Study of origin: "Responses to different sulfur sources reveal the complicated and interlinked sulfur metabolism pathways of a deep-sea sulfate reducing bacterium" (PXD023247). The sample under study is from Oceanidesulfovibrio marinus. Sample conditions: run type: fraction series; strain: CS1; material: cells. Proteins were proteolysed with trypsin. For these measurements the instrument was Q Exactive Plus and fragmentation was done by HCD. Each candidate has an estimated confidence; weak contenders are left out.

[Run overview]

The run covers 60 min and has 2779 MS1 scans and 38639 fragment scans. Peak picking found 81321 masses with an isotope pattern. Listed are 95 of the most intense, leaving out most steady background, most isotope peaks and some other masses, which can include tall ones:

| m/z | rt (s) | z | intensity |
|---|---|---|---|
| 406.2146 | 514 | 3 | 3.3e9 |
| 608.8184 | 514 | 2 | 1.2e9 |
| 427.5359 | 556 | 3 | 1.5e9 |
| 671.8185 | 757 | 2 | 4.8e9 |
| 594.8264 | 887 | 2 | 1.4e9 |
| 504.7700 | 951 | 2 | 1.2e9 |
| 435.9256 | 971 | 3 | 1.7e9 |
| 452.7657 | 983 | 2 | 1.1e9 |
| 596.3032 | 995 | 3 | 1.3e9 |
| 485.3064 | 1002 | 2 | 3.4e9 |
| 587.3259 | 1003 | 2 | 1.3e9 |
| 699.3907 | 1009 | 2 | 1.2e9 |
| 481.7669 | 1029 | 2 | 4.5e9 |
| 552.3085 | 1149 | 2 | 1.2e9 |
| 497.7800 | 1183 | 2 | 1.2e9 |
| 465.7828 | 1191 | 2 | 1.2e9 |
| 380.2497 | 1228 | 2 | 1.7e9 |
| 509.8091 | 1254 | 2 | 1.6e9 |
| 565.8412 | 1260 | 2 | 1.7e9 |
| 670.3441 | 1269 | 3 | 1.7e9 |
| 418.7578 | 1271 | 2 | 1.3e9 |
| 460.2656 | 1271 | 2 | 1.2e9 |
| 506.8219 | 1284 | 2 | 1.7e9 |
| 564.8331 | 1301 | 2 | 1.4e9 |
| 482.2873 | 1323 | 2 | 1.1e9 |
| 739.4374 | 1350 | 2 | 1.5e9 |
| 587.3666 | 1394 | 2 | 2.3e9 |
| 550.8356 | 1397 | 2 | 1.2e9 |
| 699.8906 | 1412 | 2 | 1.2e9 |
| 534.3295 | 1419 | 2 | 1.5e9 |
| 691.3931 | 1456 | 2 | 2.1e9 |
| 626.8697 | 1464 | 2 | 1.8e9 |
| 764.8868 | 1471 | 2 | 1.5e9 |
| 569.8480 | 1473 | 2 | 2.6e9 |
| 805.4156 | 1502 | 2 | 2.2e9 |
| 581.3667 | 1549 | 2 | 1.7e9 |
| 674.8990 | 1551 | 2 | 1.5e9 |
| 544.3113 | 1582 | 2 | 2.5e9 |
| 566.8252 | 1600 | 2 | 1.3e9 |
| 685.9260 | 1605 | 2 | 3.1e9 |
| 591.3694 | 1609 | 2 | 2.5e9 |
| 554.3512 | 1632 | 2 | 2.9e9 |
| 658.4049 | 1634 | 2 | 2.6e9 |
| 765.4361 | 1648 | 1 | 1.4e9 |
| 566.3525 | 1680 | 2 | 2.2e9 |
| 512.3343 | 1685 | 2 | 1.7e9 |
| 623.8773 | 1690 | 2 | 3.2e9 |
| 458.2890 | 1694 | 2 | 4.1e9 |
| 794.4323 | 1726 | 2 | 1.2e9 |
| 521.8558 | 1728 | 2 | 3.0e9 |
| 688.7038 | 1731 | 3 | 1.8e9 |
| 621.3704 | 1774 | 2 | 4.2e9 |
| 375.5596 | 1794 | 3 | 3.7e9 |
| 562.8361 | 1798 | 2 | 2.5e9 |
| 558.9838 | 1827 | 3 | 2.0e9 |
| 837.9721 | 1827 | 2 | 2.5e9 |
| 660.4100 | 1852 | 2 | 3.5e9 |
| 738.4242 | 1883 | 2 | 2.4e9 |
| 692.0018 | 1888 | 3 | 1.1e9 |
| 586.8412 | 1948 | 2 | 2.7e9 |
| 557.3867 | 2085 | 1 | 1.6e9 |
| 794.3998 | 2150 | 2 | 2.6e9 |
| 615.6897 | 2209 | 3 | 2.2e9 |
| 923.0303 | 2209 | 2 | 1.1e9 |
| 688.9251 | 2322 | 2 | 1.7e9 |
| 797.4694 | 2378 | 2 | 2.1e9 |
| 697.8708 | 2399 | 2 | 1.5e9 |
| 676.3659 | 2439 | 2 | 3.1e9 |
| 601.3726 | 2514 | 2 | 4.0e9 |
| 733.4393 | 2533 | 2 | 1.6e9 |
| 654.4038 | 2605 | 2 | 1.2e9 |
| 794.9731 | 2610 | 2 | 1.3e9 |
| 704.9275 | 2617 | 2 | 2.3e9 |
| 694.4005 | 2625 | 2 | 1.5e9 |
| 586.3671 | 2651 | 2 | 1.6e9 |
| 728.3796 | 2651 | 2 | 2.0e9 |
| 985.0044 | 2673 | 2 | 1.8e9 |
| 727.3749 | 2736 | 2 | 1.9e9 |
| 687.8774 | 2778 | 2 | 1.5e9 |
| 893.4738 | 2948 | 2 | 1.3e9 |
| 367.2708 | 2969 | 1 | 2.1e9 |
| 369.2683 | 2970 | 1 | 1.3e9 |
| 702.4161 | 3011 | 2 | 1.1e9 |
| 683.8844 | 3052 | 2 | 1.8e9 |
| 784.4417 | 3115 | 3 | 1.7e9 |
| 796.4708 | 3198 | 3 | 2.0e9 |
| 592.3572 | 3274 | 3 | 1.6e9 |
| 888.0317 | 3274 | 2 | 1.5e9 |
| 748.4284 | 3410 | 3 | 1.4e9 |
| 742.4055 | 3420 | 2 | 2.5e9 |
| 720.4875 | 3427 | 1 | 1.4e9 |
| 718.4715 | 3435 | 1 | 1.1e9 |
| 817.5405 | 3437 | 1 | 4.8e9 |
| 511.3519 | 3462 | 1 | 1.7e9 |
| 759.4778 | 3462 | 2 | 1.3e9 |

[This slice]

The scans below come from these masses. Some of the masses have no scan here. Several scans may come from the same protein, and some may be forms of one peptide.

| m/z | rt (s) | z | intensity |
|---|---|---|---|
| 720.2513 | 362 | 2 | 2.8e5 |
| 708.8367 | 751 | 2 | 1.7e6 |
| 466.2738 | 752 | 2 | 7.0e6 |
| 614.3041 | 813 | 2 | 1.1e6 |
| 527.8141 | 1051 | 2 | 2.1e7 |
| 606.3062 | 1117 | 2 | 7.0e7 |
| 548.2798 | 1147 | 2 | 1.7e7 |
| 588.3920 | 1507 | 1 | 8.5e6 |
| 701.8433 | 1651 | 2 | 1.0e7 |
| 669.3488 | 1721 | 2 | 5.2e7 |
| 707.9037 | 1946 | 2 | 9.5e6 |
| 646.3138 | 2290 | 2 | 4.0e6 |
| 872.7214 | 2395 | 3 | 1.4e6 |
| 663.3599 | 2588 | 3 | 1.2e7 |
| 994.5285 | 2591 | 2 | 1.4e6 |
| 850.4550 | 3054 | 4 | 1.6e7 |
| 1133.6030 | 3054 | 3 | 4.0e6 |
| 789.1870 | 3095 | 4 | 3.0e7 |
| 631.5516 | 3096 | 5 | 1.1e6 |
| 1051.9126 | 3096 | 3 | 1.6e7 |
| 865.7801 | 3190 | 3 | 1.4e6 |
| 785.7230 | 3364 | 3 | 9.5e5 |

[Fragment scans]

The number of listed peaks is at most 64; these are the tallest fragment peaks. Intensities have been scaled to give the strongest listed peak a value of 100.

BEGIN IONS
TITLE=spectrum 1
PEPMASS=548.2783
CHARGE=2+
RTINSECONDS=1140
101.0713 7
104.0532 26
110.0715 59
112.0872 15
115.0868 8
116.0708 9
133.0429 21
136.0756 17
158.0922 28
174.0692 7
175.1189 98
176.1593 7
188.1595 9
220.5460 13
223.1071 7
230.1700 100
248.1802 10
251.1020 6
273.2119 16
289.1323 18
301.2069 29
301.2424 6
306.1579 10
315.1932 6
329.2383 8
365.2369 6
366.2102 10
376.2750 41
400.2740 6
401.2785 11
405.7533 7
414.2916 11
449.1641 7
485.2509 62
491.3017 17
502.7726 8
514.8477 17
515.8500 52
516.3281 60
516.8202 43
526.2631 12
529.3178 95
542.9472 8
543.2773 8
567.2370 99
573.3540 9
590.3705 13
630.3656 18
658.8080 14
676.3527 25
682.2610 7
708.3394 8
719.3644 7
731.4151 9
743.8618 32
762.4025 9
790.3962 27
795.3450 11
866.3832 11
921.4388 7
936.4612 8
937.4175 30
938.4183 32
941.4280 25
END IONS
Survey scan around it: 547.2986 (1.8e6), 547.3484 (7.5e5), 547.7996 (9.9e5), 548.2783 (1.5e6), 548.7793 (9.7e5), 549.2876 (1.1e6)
Peptide candidates:
- [TMT6plex]-ALDTC[Carbamidomethyl]MR (confident, 99%)
Ions assigned: {"175.1189": "y1", "306.1579": "y2", "567.2370": "y4", "682.2610": "y5", "795.3450": "y6", "301.2069": "b1", "414.2916": "b2", "529.3178": "b3", "630.3656": "b4", "790.3962": "b5", "921.4388": "b6", "158.0922": "y1-17", "289.1323": "y2-17", "449.1641": "y3-17", "273.2119": "a1", "762.4025": "a5", "104.0532": "imm. M", "112.0872": "imm. R-17", "133.0429": "imm. C(cam)", "230.1700": "cleaved tag"}

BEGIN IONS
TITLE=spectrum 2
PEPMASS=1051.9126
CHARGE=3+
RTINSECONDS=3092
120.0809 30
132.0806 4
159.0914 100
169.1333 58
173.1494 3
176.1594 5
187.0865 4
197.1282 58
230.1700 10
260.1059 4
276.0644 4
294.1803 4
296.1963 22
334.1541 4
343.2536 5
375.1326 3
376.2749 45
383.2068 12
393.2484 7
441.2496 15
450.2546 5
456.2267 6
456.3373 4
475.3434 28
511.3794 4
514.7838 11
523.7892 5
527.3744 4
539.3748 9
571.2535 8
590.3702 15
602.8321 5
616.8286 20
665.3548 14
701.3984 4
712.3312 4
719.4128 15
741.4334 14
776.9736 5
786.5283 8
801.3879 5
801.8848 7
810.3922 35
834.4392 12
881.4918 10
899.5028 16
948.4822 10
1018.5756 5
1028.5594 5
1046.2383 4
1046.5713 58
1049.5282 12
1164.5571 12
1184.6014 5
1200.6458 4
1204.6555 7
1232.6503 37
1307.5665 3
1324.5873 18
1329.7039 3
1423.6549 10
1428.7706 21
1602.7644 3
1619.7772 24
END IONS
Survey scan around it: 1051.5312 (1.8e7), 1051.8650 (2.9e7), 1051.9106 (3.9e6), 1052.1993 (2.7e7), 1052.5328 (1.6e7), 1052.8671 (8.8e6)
Peptide candidates:
- [TMT6plex]-LIAVSNEEGETNDLWVRPDSPLLK[TMT6plex] (fairly confident, 90%)
Ions assigned: {"376.2749": "y1", "786.5283": "y5", "776.9736": "y11^2+", "343.2536": "b1", "456.3373": "b2", "527.3744": "b3", "1184.6014": "b19^2+", "1046.2383": "prec-17^3+", "159.0914": "imm. W", "230.1700": "cleaved tag"}

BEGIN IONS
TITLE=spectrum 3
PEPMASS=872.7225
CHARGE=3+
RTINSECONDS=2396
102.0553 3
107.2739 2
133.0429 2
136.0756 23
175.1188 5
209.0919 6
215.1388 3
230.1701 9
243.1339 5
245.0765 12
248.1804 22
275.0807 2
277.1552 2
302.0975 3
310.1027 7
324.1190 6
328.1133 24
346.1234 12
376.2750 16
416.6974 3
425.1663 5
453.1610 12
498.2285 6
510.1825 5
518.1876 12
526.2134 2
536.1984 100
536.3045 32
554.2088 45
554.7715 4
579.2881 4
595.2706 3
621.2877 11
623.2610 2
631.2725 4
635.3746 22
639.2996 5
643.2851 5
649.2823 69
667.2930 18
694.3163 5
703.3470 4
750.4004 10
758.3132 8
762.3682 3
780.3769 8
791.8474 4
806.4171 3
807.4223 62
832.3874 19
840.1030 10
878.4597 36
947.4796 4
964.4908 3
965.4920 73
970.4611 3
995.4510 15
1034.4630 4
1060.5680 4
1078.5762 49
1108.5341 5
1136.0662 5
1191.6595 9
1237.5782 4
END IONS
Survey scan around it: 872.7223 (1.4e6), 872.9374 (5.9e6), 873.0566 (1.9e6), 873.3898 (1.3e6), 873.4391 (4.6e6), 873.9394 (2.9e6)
Peptide candidates:
- [TMT6plex]-SEQEEYLEANC[Carbamidomethyl]YIDSSFM[Oxidation]R (fairly confident, 90%)
Ions assigned: {"175.1188": "y1", "643.2851": "y5", "758.3132": "y6", "1034.4630": "y8", "703.3470": "b4", "832.3874": "b5", "995.4510": "b6", "1108.5341": "b7", "1237.5782": "b8", "579.2881": "y5-64", "694.3163": "y6-64", "970.4611": "y8-64", "102.0553": "imm. E", "133.0429": "imm. C(cam)", "136.0756": "imm. Y", "230.1701": "cleaved tag"}

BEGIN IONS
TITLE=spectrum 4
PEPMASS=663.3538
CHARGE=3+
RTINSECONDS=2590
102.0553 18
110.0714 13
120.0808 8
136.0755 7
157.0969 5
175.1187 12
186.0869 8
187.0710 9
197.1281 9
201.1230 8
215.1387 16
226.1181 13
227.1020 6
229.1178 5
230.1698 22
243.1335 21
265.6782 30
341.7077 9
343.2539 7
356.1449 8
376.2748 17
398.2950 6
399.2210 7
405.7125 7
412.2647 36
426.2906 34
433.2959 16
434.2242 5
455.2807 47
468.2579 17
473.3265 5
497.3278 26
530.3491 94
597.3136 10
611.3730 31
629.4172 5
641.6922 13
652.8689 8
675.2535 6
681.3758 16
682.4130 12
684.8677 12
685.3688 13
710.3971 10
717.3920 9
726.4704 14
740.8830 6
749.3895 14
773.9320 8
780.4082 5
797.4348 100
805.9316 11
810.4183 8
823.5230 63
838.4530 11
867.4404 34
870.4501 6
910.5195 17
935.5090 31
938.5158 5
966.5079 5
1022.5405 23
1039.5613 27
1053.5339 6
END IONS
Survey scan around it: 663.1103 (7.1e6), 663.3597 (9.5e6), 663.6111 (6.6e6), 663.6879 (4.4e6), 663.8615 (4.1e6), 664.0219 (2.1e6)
Peptide candidates:
- [TMT6plex]-GPAPEEGVSPQIQFFR (confident, 99%)
Ions assigned: {"175.1187": "y1", "597.3136": "y4", "710.3971": "y5", "838.4530": "y6", "935.5090": "y7", "468.2579": "y7^2+", "1022.5405": "y8", "455.2807": "b3", "681.3758": "b5", "810.4183": "b6", "867.4404": "b7", "966.5079": "b8", "1053.5339": "b9", "938.5158": "a8", "356.1449": "PEE internal", "102.0553": "imm. E", "120.0808": "imm. F", "230.1698": "cleaved tag"}

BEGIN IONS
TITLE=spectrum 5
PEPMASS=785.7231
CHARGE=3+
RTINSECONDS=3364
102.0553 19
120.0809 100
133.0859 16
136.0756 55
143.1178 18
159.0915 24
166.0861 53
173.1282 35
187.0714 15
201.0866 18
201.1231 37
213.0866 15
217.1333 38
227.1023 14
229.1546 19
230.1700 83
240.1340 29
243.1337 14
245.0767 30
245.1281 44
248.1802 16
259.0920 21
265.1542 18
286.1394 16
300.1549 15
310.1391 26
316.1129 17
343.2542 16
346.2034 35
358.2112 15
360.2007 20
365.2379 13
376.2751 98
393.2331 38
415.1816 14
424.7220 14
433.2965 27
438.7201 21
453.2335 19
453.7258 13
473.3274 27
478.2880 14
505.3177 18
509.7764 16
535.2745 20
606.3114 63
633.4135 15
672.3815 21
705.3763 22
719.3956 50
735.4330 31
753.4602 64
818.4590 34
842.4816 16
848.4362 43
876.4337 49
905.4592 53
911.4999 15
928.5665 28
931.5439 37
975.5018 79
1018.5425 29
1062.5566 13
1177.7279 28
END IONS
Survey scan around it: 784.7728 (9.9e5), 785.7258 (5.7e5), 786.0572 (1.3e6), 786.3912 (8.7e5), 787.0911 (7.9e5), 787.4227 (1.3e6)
Peptide candidates:
- [TMT6plex]-TGM[Oxidation]AIEGIDEAEELEGVTVF (fairly confident, 90%)
Ions assigned: {"166.0861": "y1", "265.1542": "y2", "535.2745": "b3", "606.3114": "b4", "719.3956": "b5", "848.4362": "b6", "905.4592": "b7", "1018.5425": "b8", "286.1394": "GID internal", "300.1549": "IEG internal", "316.1129": "DEA internal", "415.1816": "EGID internal", "102.0553": "imm. E", "120.0809": "imm. F", "230.1700": "cleaved tag"}

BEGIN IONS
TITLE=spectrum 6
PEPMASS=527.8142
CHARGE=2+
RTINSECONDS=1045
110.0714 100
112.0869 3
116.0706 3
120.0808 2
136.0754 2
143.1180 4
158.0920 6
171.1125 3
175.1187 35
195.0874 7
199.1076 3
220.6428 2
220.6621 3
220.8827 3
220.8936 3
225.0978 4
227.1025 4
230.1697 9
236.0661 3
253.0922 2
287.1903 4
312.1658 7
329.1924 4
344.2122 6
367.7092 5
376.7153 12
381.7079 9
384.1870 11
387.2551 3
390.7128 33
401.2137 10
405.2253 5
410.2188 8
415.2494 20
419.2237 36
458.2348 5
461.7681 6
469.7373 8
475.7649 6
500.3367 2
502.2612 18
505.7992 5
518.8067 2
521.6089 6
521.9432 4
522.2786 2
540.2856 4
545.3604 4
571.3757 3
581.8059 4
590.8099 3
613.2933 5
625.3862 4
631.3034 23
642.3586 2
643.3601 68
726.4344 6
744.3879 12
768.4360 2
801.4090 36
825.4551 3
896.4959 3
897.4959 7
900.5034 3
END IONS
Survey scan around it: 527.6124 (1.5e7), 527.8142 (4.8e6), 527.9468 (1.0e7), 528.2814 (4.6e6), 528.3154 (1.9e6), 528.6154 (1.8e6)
Peptide candidates:
- [TMT6plex]-GPAGLTPGR (tentative, 45%)
Ions assigned: {"175.1187": "y1", "329.1924": "y3", "768.4360": "y8", "287.1903": "b1", "625.3862": "b5", "726.4344": "b6", "158.0920": "y1-17", "312.1658": "y3-17", "518.8067": "prec-18^2+", "112.0869": "imm. R-17", "230.1697": "cleaved tag"}

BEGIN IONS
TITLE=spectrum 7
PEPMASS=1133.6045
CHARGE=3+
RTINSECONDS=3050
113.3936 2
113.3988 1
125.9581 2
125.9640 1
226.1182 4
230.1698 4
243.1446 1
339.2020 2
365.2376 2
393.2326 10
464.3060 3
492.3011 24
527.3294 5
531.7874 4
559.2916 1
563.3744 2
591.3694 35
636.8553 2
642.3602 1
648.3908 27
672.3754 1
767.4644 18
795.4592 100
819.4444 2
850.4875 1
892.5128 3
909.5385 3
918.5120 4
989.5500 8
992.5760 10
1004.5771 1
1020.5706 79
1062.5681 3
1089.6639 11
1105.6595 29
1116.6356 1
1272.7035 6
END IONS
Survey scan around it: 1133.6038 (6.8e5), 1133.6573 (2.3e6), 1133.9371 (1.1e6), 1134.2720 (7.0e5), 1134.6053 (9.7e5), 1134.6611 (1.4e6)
Peptide candidates:
- [TMT6plex]-VDDIFVAPGNGGTAGIAENVPIPDSHVPALAR (fairly confident, 90%)
Ions assigned: {"527.3294": "y5", "850.4875": "y8", "1062.5681": "y10", "531.7874": "y10^2+", "1272.7035": "y12", "636.8553": "y12^2+", "559.2916": "b3", "672.3754": "b4", "819.4444": "b5", "918.5120": "b6", "989.5500": "b7", "230.1698": "cleaved tag"}

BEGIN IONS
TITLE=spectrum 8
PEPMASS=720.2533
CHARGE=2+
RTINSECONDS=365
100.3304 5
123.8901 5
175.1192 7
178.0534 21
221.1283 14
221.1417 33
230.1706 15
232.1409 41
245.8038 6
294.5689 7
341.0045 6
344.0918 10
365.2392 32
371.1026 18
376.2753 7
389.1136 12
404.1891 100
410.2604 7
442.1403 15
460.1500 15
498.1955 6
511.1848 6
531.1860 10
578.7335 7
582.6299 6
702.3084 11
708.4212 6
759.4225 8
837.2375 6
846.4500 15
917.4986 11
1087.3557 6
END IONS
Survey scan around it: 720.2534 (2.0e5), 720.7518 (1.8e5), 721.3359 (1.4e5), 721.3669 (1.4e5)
Peptide candidates: not identified

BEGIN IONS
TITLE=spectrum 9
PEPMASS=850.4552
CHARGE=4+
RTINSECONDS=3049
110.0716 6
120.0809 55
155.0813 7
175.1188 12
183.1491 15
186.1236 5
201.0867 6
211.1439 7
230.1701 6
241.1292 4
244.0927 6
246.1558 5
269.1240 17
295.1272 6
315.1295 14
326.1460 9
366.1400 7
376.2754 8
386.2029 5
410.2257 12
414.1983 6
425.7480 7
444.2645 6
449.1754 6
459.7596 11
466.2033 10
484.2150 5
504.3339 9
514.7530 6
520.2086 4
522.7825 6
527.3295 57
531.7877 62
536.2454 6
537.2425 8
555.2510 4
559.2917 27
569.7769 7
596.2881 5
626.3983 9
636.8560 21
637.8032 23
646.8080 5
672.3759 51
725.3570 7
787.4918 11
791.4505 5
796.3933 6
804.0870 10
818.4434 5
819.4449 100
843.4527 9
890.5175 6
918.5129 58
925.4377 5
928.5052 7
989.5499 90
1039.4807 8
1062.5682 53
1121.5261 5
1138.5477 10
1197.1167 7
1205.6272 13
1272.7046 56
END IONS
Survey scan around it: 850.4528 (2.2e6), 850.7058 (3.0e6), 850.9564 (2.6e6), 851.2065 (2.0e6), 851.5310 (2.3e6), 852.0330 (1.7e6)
The same neutral mass as scan 7, at another charge and at about the same time. The peaks in common include scan 7's b5, b6, b7, y5, y10, y10^2+, y12 and y12^2+.
Peptide candidates:
- [TMT6plex]-VDDIFVAPGNGGTAGIAENVPIPDSHVPALAR (fairly confident, 90%)
Ions assigned: {"175.1188": "y1", "246.1558": "y2", "527.3295": "y5", "626.3983": "y6", "425.7480": "y8^2+", "1062.5682": "y10", "531.7877": "y10^2+", "1272.7046": "y12", "636.8560": "y12^2+", "843.4527": "y16^2+", "928.5052": "y18^2+", "1205.6272": "y25^2+", "804.0870": "y25^3+", "444.2645": "b2", "559.2917": "b3", "672.3759": "b4", "819.4449": "b5", "918.5129": "b6", "989.5499": "b7", "522.7825": "y10-18^2+", "1197.1167": "y25-17^2+", "791.4505": "a5", "890.5175": "a6", "155.0813": "PG internal", "183.1491": "PI-28 internal", "201.0867": "AE internal", "211.1439": "PI internal", "244.0927": "EN internal", "269.1240": "PGN internal", "315.1295": "AEN internal", "326.1460": "PGNG internal", "414.1983": "AENV internal", "484.2150": "PGNGGT internal", "536.2454": "PDSHV internal", "110.0716": "imm. H", "120.0809": "imm. F", "230.1701": "cleaved tag"}

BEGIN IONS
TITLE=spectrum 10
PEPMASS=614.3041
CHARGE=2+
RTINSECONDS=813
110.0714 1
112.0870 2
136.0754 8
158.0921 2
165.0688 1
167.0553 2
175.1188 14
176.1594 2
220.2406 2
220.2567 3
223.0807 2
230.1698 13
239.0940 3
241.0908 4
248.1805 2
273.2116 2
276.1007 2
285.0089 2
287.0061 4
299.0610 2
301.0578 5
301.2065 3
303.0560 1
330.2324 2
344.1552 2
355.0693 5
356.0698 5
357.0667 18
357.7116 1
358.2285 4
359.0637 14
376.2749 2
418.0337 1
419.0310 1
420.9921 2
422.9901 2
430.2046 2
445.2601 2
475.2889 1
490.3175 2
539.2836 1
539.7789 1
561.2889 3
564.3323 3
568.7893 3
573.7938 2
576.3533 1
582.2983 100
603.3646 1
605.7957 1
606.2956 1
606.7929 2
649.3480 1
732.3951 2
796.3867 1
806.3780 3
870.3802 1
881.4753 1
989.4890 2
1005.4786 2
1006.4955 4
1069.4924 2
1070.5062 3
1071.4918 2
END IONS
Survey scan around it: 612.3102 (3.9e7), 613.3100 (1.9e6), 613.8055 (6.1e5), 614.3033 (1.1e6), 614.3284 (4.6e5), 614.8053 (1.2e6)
Peptide candidates:
- [TMT6plex]-QSFGM[Oxidation]AGER (fairly confident, 90%)
Ions assigned: {"175.1188": "y1", "870.3802": "y8", "358.2285": "b1", "445.2601": "b2", "649.3480": "b4", "796.3867": "b5", "158.0921": "y1-17", "344.1552": "y3-17", "806.3780": "y8-64", "989.4890": "b8-64", "330.2324": "a1", "564.3323": "a3", "112.0870": "imm. R-17", "230.1698": "cleaved tag"}

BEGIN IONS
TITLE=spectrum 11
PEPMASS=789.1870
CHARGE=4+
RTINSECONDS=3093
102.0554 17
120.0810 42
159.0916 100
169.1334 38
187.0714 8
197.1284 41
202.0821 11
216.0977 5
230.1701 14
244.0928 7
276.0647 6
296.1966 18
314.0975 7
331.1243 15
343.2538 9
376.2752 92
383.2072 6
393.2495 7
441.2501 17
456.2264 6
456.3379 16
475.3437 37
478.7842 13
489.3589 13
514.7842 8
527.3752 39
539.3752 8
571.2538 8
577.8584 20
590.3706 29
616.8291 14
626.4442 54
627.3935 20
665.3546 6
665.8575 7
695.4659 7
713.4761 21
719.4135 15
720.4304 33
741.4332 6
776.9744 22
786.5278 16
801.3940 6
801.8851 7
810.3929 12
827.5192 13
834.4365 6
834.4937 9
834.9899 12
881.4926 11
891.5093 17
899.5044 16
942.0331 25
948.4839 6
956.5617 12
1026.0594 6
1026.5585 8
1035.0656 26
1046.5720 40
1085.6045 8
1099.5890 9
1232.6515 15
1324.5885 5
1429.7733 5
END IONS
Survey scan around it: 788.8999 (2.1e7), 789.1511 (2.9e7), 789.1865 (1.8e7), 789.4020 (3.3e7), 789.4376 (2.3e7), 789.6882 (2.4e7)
Same neutral mass as scan 2, in a different charge state and at about the same time. Recurring here: that scan's b1, b2, b3, y1, y5 and y11^2+.
Peptide candidates:
- [TMT6plex]-LIAVSNEEGETNDLWVRPDSPLLK[TMT6plex] (confident, 99%)
Ions assigned: {"376.2752": "y1", "489.3589": "y2", "786.5278": "y5", "577.8584": "y8^2+", "627.3935": "y9^2+", "720.4304": "y10^2+", "776.9744": "y11^2+", "834.4937": "y12^2+", "891.5093": "y13^2+", "942.0331": "y14^2+", "1035.0656": "y16^2+", "1099.5890": "y17^2+", "343.2538": "b1", "456.3379": "b2", "527.3752": "b3", "626.4442": "b4", "713.4761": "b5", "827.5192": "b6", "956.5617": "b7", "1085.6045": "b8", "1026.0594": "y16-18^2+", "1026.5585": "y16-17^2+", "695.4659": "b5-18", "187.0714": "EG internal", "202.0821": "SN internal", "216.0977": "TN internal", "244.0928": "NE internal", "331.1243": "SNE internal", "102.0554": "imm. E", "159.0916": "imm. W", "230.1701": "cleaved tag", "834.9899": "y12^2+ 13C"}

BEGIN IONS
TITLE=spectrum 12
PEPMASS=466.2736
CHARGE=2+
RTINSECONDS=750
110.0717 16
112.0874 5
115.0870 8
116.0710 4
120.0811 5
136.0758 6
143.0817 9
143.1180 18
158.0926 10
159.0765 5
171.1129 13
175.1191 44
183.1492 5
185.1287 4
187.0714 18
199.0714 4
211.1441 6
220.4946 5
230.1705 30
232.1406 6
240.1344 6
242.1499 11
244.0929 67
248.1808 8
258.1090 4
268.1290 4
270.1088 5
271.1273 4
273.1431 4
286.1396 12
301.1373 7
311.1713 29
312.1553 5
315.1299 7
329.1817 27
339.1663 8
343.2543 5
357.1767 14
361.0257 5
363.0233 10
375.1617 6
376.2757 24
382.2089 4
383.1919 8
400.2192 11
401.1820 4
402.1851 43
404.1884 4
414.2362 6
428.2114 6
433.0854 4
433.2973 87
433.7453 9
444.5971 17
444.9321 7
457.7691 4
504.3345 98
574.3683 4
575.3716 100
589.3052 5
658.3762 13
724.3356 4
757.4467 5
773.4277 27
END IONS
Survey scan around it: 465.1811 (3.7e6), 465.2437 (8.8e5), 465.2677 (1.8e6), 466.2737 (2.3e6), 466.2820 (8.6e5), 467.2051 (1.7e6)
Peptide candidates:
- ADGLAAGK[TMT6plex] (confident, 99%)
Ions assigned: {"376.2757": "y1", "433.2973": "y2", "504.3345": "y3", "575.3716": "y4", "187.0714": "b2", "244.0929": "b3", "357.1767": "b4", "428.2114": "b5", "339.1663": "b4-18", "159.0765": "a2", "329.1817": "a4", "400.2192": "a5", "115.0870": "AA-28 internal", "143.0817": "AA internal", "143.1180": "GL-28 internal", "171.1129": "GL internal", "185.1287": "LA internal", "242.1499": "GLA internal", "286.1396": "DGL internal", "230.1705": "cleaved tag"}

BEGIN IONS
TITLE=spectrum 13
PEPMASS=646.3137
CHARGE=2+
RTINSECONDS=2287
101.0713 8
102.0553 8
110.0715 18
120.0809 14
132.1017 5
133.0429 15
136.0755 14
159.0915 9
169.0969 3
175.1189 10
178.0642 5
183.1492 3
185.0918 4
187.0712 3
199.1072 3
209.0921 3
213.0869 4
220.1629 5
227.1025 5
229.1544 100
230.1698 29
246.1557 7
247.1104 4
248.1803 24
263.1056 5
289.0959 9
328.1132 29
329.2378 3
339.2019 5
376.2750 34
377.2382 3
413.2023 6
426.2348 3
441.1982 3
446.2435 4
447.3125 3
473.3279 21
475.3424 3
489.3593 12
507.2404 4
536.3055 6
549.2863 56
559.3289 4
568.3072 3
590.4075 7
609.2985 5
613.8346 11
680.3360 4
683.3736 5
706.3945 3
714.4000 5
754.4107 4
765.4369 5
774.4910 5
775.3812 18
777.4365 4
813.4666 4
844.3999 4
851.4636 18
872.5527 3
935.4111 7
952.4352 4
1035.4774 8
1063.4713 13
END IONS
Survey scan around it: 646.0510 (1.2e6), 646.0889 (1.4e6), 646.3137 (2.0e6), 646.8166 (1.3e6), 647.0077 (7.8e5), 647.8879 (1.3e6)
Peptide candidates:
- [TMT6plex]-FGDPEC[Carbamidomethyl]QPL (confident, 99%)
Ions assigned: {"132.1017": "y1", "229.1544": "y2", "377.2382": "b1", "549.2863": "b3", "775.3812": "b5", "935.4111": "b6", "1063.4713": "b7", "339.2019": "y3-18", "1035.4774": "a7", "101.0713": "imm. Q", "102.0553": "imm. E", "120.0809": "imm. F", "133.0429": "imm. C(cam)", "230.1698": "cleaved tag"}

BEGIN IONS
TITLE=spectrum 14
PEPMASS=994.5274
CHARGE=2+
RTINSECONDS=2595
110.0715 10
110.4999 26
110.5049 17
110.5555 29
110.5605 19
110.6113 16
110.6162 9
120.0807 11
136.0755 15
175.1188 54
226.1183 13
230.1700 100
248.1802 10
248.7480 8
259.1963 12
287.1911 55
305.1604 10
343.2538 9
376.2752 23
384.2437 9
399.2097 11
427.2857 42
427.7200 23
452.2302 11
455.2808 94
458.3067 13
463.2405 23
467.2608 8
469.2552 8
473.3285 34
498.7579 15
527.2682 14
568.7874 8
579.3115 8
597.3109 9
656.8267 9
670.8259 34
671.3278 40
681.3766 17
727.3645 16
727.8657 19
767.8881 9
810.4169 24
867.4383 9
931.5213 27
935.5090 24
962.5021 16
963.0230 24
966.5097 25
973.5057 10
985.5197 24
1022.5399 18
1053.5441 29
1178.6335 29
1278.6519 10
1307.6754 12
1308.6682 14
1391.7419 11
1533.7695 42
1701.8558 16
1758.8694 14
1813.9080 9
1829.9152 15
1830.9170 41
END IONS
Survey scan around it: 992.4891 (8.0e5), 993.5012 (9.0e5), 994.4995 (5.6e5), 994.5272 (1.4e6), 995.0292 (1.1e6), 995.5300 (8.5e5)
Same neutral mass as scan 4, in a different charge state and at about the same time. The peaks in common include that scan's b6, b7, b8, b9, y1, y4, y7 and y8.
Peptide candidates:
- [TMT6plex]-GPAPEEGVSPQIQFFR (confident, 99%)
Ions assigned: {"175.1188": "y1", "469.2552": "y3", "597.3109": "y4", "935.5090": "y7", "1022.5399": "y8", "1178.6335": "y10", "1307.6754": "y11", "1533.7695": "y13", "1701.8558": "y15", "287.1911": "b1", "384.2437": "b2", "455.2808": "b3", "681.3766": "b5", "810.4169": "b6", "867.4383": "b7", "966.5097": "b8", "1053.5441": "b9", "1278.6519": "b11", "1391.7419": "b12", "305.1604": "y2-17", "452.2302": "y3-17", "259.1963": "a1", "427.2857": "a3", "985.5197": "prec-18^2+", "226.1183": "PQ internal", "467.2608": "PQIQ internal", "120.0807": "imm. F", "230.1700": "cleaved tag", "1308.6682": "y11 13C"}

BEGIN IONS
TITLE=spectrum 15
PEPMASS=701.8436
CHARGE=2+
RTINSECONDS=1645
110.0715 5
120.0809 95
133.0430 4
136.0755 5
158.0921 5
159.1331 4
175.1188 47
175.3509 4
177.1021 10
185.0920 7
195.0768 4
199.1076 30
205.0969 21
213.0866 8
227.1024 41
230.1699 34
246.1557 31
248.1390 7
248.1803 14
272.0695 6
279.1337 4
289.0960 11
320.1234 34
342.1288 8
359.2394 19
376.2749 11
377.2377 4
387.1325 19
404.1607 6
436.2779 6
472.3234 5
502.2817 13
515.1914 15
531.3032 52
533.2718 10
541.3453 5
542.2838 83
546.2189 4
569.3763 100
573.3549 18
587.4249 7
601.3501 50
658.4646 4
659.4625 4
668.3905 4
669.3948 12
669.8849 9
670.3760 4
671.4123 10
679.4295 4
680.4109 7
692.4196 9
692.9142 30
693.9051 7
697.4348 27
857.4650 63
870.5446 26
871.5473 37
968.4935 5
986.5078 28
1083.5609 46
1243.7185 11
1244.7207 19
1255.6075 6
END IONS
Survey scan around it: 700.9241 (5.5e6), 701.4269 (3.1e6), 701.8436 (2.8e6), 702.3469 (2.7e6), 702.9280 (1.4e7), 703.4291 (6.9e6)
Peptide candidates:
- FGDPEC[Carbamidomethyl]QPLLAR (confident, 99%)
Ions assigned: {"175.1188": "y1", "246.1557": "y2", "359.2394": "y3", "472.3234": "y4", "569.3763": "y5", "697.4348": "y6", "857.4650": "y7", "986.5078": "y8", "1083.5609": "y9", "542.2838": "y9^2+", "1255.6075": "y11", "205.0969": "b2", "320.1234": "b3", "546.2189": "b5", "158.0921": "y1-17", "680.4109": "y6-17", "968.4935": "y8-18", "177.1021": "a2", "185.0920": "DP-28 internal", "199.1076": "PE-28 internal", "213.0866": "DP internal", "227.1024": "PE internal", "289.0960": "C[Carbamidomethyl]Q internal", "342.1288": "DPE internal", "387.1325": "PEC[Carbamidomethyl] internal", "515.1914": "PEC[Carbamidomethyl]Q internal", "120.0809": "imm. F", "133.0430": "imm. C(cam)"}

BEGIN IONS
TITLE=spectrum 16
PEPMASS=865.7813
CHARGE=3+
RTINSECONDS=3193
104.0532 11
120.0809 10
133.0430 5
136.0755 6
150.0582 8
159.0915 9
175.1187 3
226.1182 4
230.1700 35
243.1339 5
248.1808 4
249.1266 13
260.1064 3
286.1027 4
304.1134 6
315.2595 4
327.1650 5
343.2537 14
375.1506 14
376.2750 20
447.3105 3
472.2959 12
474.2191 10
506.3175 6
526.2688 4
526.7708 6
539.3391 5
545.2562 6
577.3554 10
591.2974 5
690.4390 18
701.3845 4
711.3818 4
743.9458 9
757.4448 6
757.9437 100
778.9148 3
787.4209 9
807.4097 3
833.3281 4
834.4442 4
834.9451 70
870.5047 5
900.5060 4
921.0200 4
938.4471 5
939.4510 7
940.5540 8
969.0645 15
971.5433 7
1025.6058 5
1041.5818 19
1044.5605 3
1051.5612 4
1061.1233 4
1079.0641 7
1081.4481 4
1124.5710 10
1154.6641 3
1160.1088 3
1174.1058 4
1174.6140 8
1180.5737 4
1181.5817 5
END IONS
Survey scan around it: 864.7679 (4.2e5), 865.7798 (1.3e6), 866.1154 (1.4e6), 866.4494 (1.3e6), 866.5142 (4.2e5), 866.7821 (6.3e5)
Peptide candidates:
- [TMT6plex]-LEPSMIAWK[TMT6plex]PQTSC[Carbamidomethyl]C[Carbamidomethyl]VVM (confident, 99%)
Ions assigned: {"150.0582": "y1", "249.1266": "y2", "1081.4481": "y9", "343.2537": "b1", "472.2959": "b2", "787.4209": "b5", "900.5060": "b6", "971.5433": "b7", "757.9437": "b9^2+", "870.5047": "b11^2+", "921.0200": "b12^2+", "1044.5605": "b14^2+", "1124.5710": "b15^2+", "1174.1058": "b16^2+", "315.2595": "a1", "327.1650": "PQT internal", "104.0532": "imm. M", "133.0430": "imm. C(cam)", "159.0915": "imm. W", "230.1700": "cleaved tag", "1174.6140": "b16^2+ 13C"}

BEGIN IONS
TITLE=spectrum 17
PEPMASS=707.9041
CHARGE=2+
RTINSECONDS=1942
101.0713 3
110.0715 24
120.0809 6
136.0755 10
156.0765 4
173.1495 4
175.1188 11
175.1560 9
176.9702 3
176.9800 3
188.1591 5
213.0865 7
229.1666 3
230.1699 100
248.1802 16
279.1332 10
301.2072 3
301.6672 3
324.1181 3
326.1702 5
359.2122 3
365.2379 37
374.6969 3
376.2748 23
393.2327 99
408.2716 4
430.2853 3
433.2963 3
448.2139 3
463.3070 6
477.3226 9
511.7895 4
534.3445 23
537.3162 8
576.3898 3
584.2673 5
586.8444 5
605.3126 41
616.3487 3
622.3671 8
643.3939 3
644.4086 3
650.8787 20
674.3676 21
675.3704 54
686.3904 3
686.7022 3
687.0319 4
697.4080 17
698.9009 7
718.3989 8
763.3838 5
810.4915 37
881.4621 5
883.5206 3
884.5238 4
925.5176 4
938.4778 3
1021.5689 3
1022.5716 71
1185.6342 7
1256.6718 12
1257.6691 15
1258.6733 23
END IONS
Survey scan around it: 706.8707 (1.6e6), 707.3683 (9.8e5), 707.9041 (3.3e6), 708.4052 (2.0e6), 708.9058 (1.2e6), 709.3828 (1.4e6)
Peptide candidates:
- [TMT6plex]-YPDIYGTK[TMT6plex] (confident, 99%)
Ions assigned: {"376.2748": "y1", "477.3226": "y2", "534.3445": "y3", "697.4080": "y4", "810.4915": "y5", "925.5176": "y6", "1022.5716": "y7", "511.7895": "y7^2+", "393.2327": "b1", "605.3126": "b3", "718.3989": "b4", "881.4621": "b5", "938.4778": "b6", "365.2379": "a1", "698.9009": "prec-18^2+", "213.0865": "PD internal", "326.1702": "PDI internal", "136.0755": "imm. Y", "230.1699": "cleaved tag"}

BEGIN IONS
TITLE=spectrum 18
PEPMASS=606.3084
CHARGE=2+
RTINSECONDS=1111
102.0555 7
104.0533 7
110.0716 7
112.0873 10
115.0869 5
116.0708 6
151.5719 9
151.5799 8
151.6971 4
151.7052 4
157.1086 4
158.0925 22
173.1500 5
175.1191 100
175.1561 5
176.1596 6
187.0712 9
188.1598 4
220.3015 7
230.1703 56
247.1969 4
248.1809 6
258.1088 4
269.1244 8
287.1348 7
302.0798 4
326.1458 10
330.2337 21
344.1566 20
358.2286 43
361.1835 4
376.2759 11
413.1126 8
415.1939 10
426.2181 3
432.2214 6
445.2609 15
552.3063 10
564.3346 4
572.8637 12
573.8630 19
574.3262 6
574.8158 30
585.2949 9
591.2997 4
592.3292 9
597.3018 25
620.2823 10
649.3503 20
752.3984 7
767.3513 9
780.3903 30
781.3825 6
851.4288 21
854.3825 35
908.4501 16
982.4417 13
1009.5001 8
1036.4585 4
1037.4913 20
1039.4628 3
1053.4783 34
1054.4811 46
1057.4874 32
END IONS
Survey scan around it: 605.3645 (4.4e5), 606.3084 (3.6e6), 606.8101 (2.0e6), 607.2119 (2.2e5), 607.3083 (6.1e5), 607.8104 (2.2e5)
Compared with scan 10, this peptide measures about 15.99 Da lighter. Shared peaks include scan 10's b1, b2, b4 and y1. Moved by the same mass: that scan's b5 to 780.3903, y8 to 854.3825.
Peptide candidates:
- [TMT6plex]-QSFGMAGER (confident, 99%)
Ions assigned: {"175.1191": "y1", "361.1835": "y3", "432.2214": "y4", "620.2823": "y6", "767.3513": "y7", "854.3825": "y8", "358.2286": "b1", "445.2609": "b2", "592.3292": "b3", "649.3503": "b4", "780.3903": "b5", "851.4288": "b6", "908.4501": "b7", "1037.4913": "b8", "157.1086": "y1-18", "158.0925": "y1-17", "287.1348": "y2-17", "344.1566": "y3-17", "415.1939": "y4-17", "330.2337": "a1", "564.3346": "a3", "752.3984": "a5", "1009.5001": "a8", "597.3018": "prec-18^2+", "187.0712": "GE internal", "258.1088": "AGE internal", "102.0555": "imm. E", "104.0533": "imm. M", "112.0873": "imm. R-17", "230.1703": "cleaved tag"}

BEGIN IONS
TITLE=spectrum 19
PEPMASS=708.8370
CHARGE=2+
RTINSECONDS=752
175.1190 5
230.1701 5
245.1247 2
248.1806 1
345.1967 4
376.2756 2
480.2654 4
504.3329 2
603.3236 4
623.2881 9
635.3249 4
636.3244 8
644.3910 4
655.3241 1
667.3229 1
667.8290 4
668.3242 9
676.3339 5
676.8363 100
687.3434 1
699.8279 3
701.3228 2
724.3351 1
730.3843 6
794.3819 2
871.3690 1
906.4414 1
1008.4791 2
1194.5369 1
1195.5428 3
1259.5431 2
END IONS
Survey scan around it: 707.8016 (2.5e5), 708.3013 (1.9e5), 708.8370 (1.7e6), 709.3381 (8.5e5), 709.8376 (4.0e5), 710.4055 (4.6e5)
Peptide candidates:
- [TMT6plex]-DYDTM[Oxidation]VGQSR (confident, 99%)
Ions assigned: {"175.1190": "y1", "794.3819": "y7", "345.1967": "b1", "623.2881": "b3", "724.3351": "b4", "871.3690": "b5", "245.1247": "y2-17", "730.3843": "y7-64", "1008.4791": "y9-64", "906.4414": "b6-64", "480.2654": "a2", "676.8363": "prec-64^2+", "699.8279": "prec-18^2+", "230.1701": "cleaved tag"}

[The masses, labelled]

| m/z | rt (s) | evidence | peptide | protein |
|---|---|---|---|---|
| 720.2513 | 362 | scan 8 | unlabelled | - |
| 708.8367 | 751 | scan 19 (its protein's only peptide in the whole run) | [TMT6plex]-DYDTM[Oxidation]VGQSR | FlgO domain-containing protein (A0A6P1ZJI6) (rests on one peptide) |
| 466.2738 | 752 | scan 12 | ADGLAAGK[TMT6plex] | purD |
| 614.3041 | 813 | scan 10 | [TMT6plex]-QSFGM[Oxidation]AGER | purD |
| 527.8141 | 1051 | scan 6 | [TMT6plex]-GPAGLTPGR (only a guess) | Outer-membrane lipoprotein LolB (A0ABX6NCH3), if the peptide is right |
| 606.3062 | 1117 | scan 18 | [TMT6plex]-QSFGMAGER | purD |
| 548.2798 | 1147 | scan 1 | [TMT6plex]-ALDTC[Carbamidomethyl]MR | purD |
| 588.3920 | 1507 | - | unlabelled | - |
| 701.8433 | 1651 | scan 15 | FGDPEC[Carbamidomethyl]QPLLAR | purD |
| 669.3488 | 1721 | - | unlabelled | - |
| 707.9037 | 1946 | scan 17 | [TMT6plex]-YPDIYGTK[TMT6plex] | Aliphatic sulfonate ABC transporter (A0A6P1ZJ64) |
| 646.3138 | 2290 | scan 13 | [TMT6plex]-FGDPEC[Carbamidomethyl]QPL | purD |
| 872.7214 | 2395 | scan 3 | [TMT6plex]-SEQEEYLEANC[Carbamidomethyl]YIDSSFM[Oxidation]R | Aliphatic sulfonate ABC transporter (A0A6P1ZJ64) |
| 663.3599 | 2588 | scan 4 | [TMT6plex]-GPAPEEGVSPQIQFFR | Outer-membrane lipoprotein LolB (A0ABX6NCH3) |
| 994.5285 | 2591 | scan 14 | [TMT6plex]-GPAPEEGVSPQIQFFR | Outer-membrane lipoprotein LolB (A0ABX6NCH3) |
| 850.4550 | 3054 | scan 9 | [TMT6plex]-VDDIFVAPGNGGTAGIAENVPIPDSHVPALAR | purD |
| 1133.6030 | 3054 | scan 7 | [TMT6plex]-VDDIFVAPGNGGTAGIAENVPIPDSHVPALAR | purD |
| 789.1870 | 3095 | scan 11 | [TMT6plex]-LIAVSNEEGETNDLWVRPDSPLLK[TMT6plex] | Aliphatic sulfonate ABC transporter (A0A6P1ZJ64) |
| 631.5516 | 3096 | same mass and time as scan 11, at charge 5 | [TMT6plex]-LIAVSNEEGETNDLWVRPDSPLLK[TMT6plex] | Aliphatic sulfonate ABC transporter (A0A6P1ZJ64) |
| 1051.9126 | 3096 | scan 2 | [TMT6plex]-LIAVSNEEGETNDLWVRPDSPLLK[TMT6plex] | Aliphatic sulfonate ABC transporter (A0A6P1ZJ64) |
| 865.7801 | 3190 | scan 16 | [TMT6plex]-LEPSMIAWK[TMT6plex]PQTSC[Carbamidomethyl]C[Carbamidomethyl]VVM | purD |
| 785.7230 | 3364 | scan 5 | [TMT6plex]-TGM[Oxidation]AIEGIDEAEELEGVTVF | purD |

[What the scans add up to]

- Scans 1, 5, 7, 9, 10, 12, 13, 15, 16 and 18: 8 peptides of Phosphoribosylamine--glycine ligase (purD, A0ABX6NHR4). These scans cover residues 25-56, 144-151, 165-171, 173-181, 288-299, 316-333 and 344-363 of its 423 residues.
- Scans 2, 3, 11 and 17: 3 peptides of Aliphatic sulfonate ABC transporter (DQK91_10350, A0A6P1ZJ64). These scans cover residues 96-119, 127-134 and 323-341 of its 351 residues.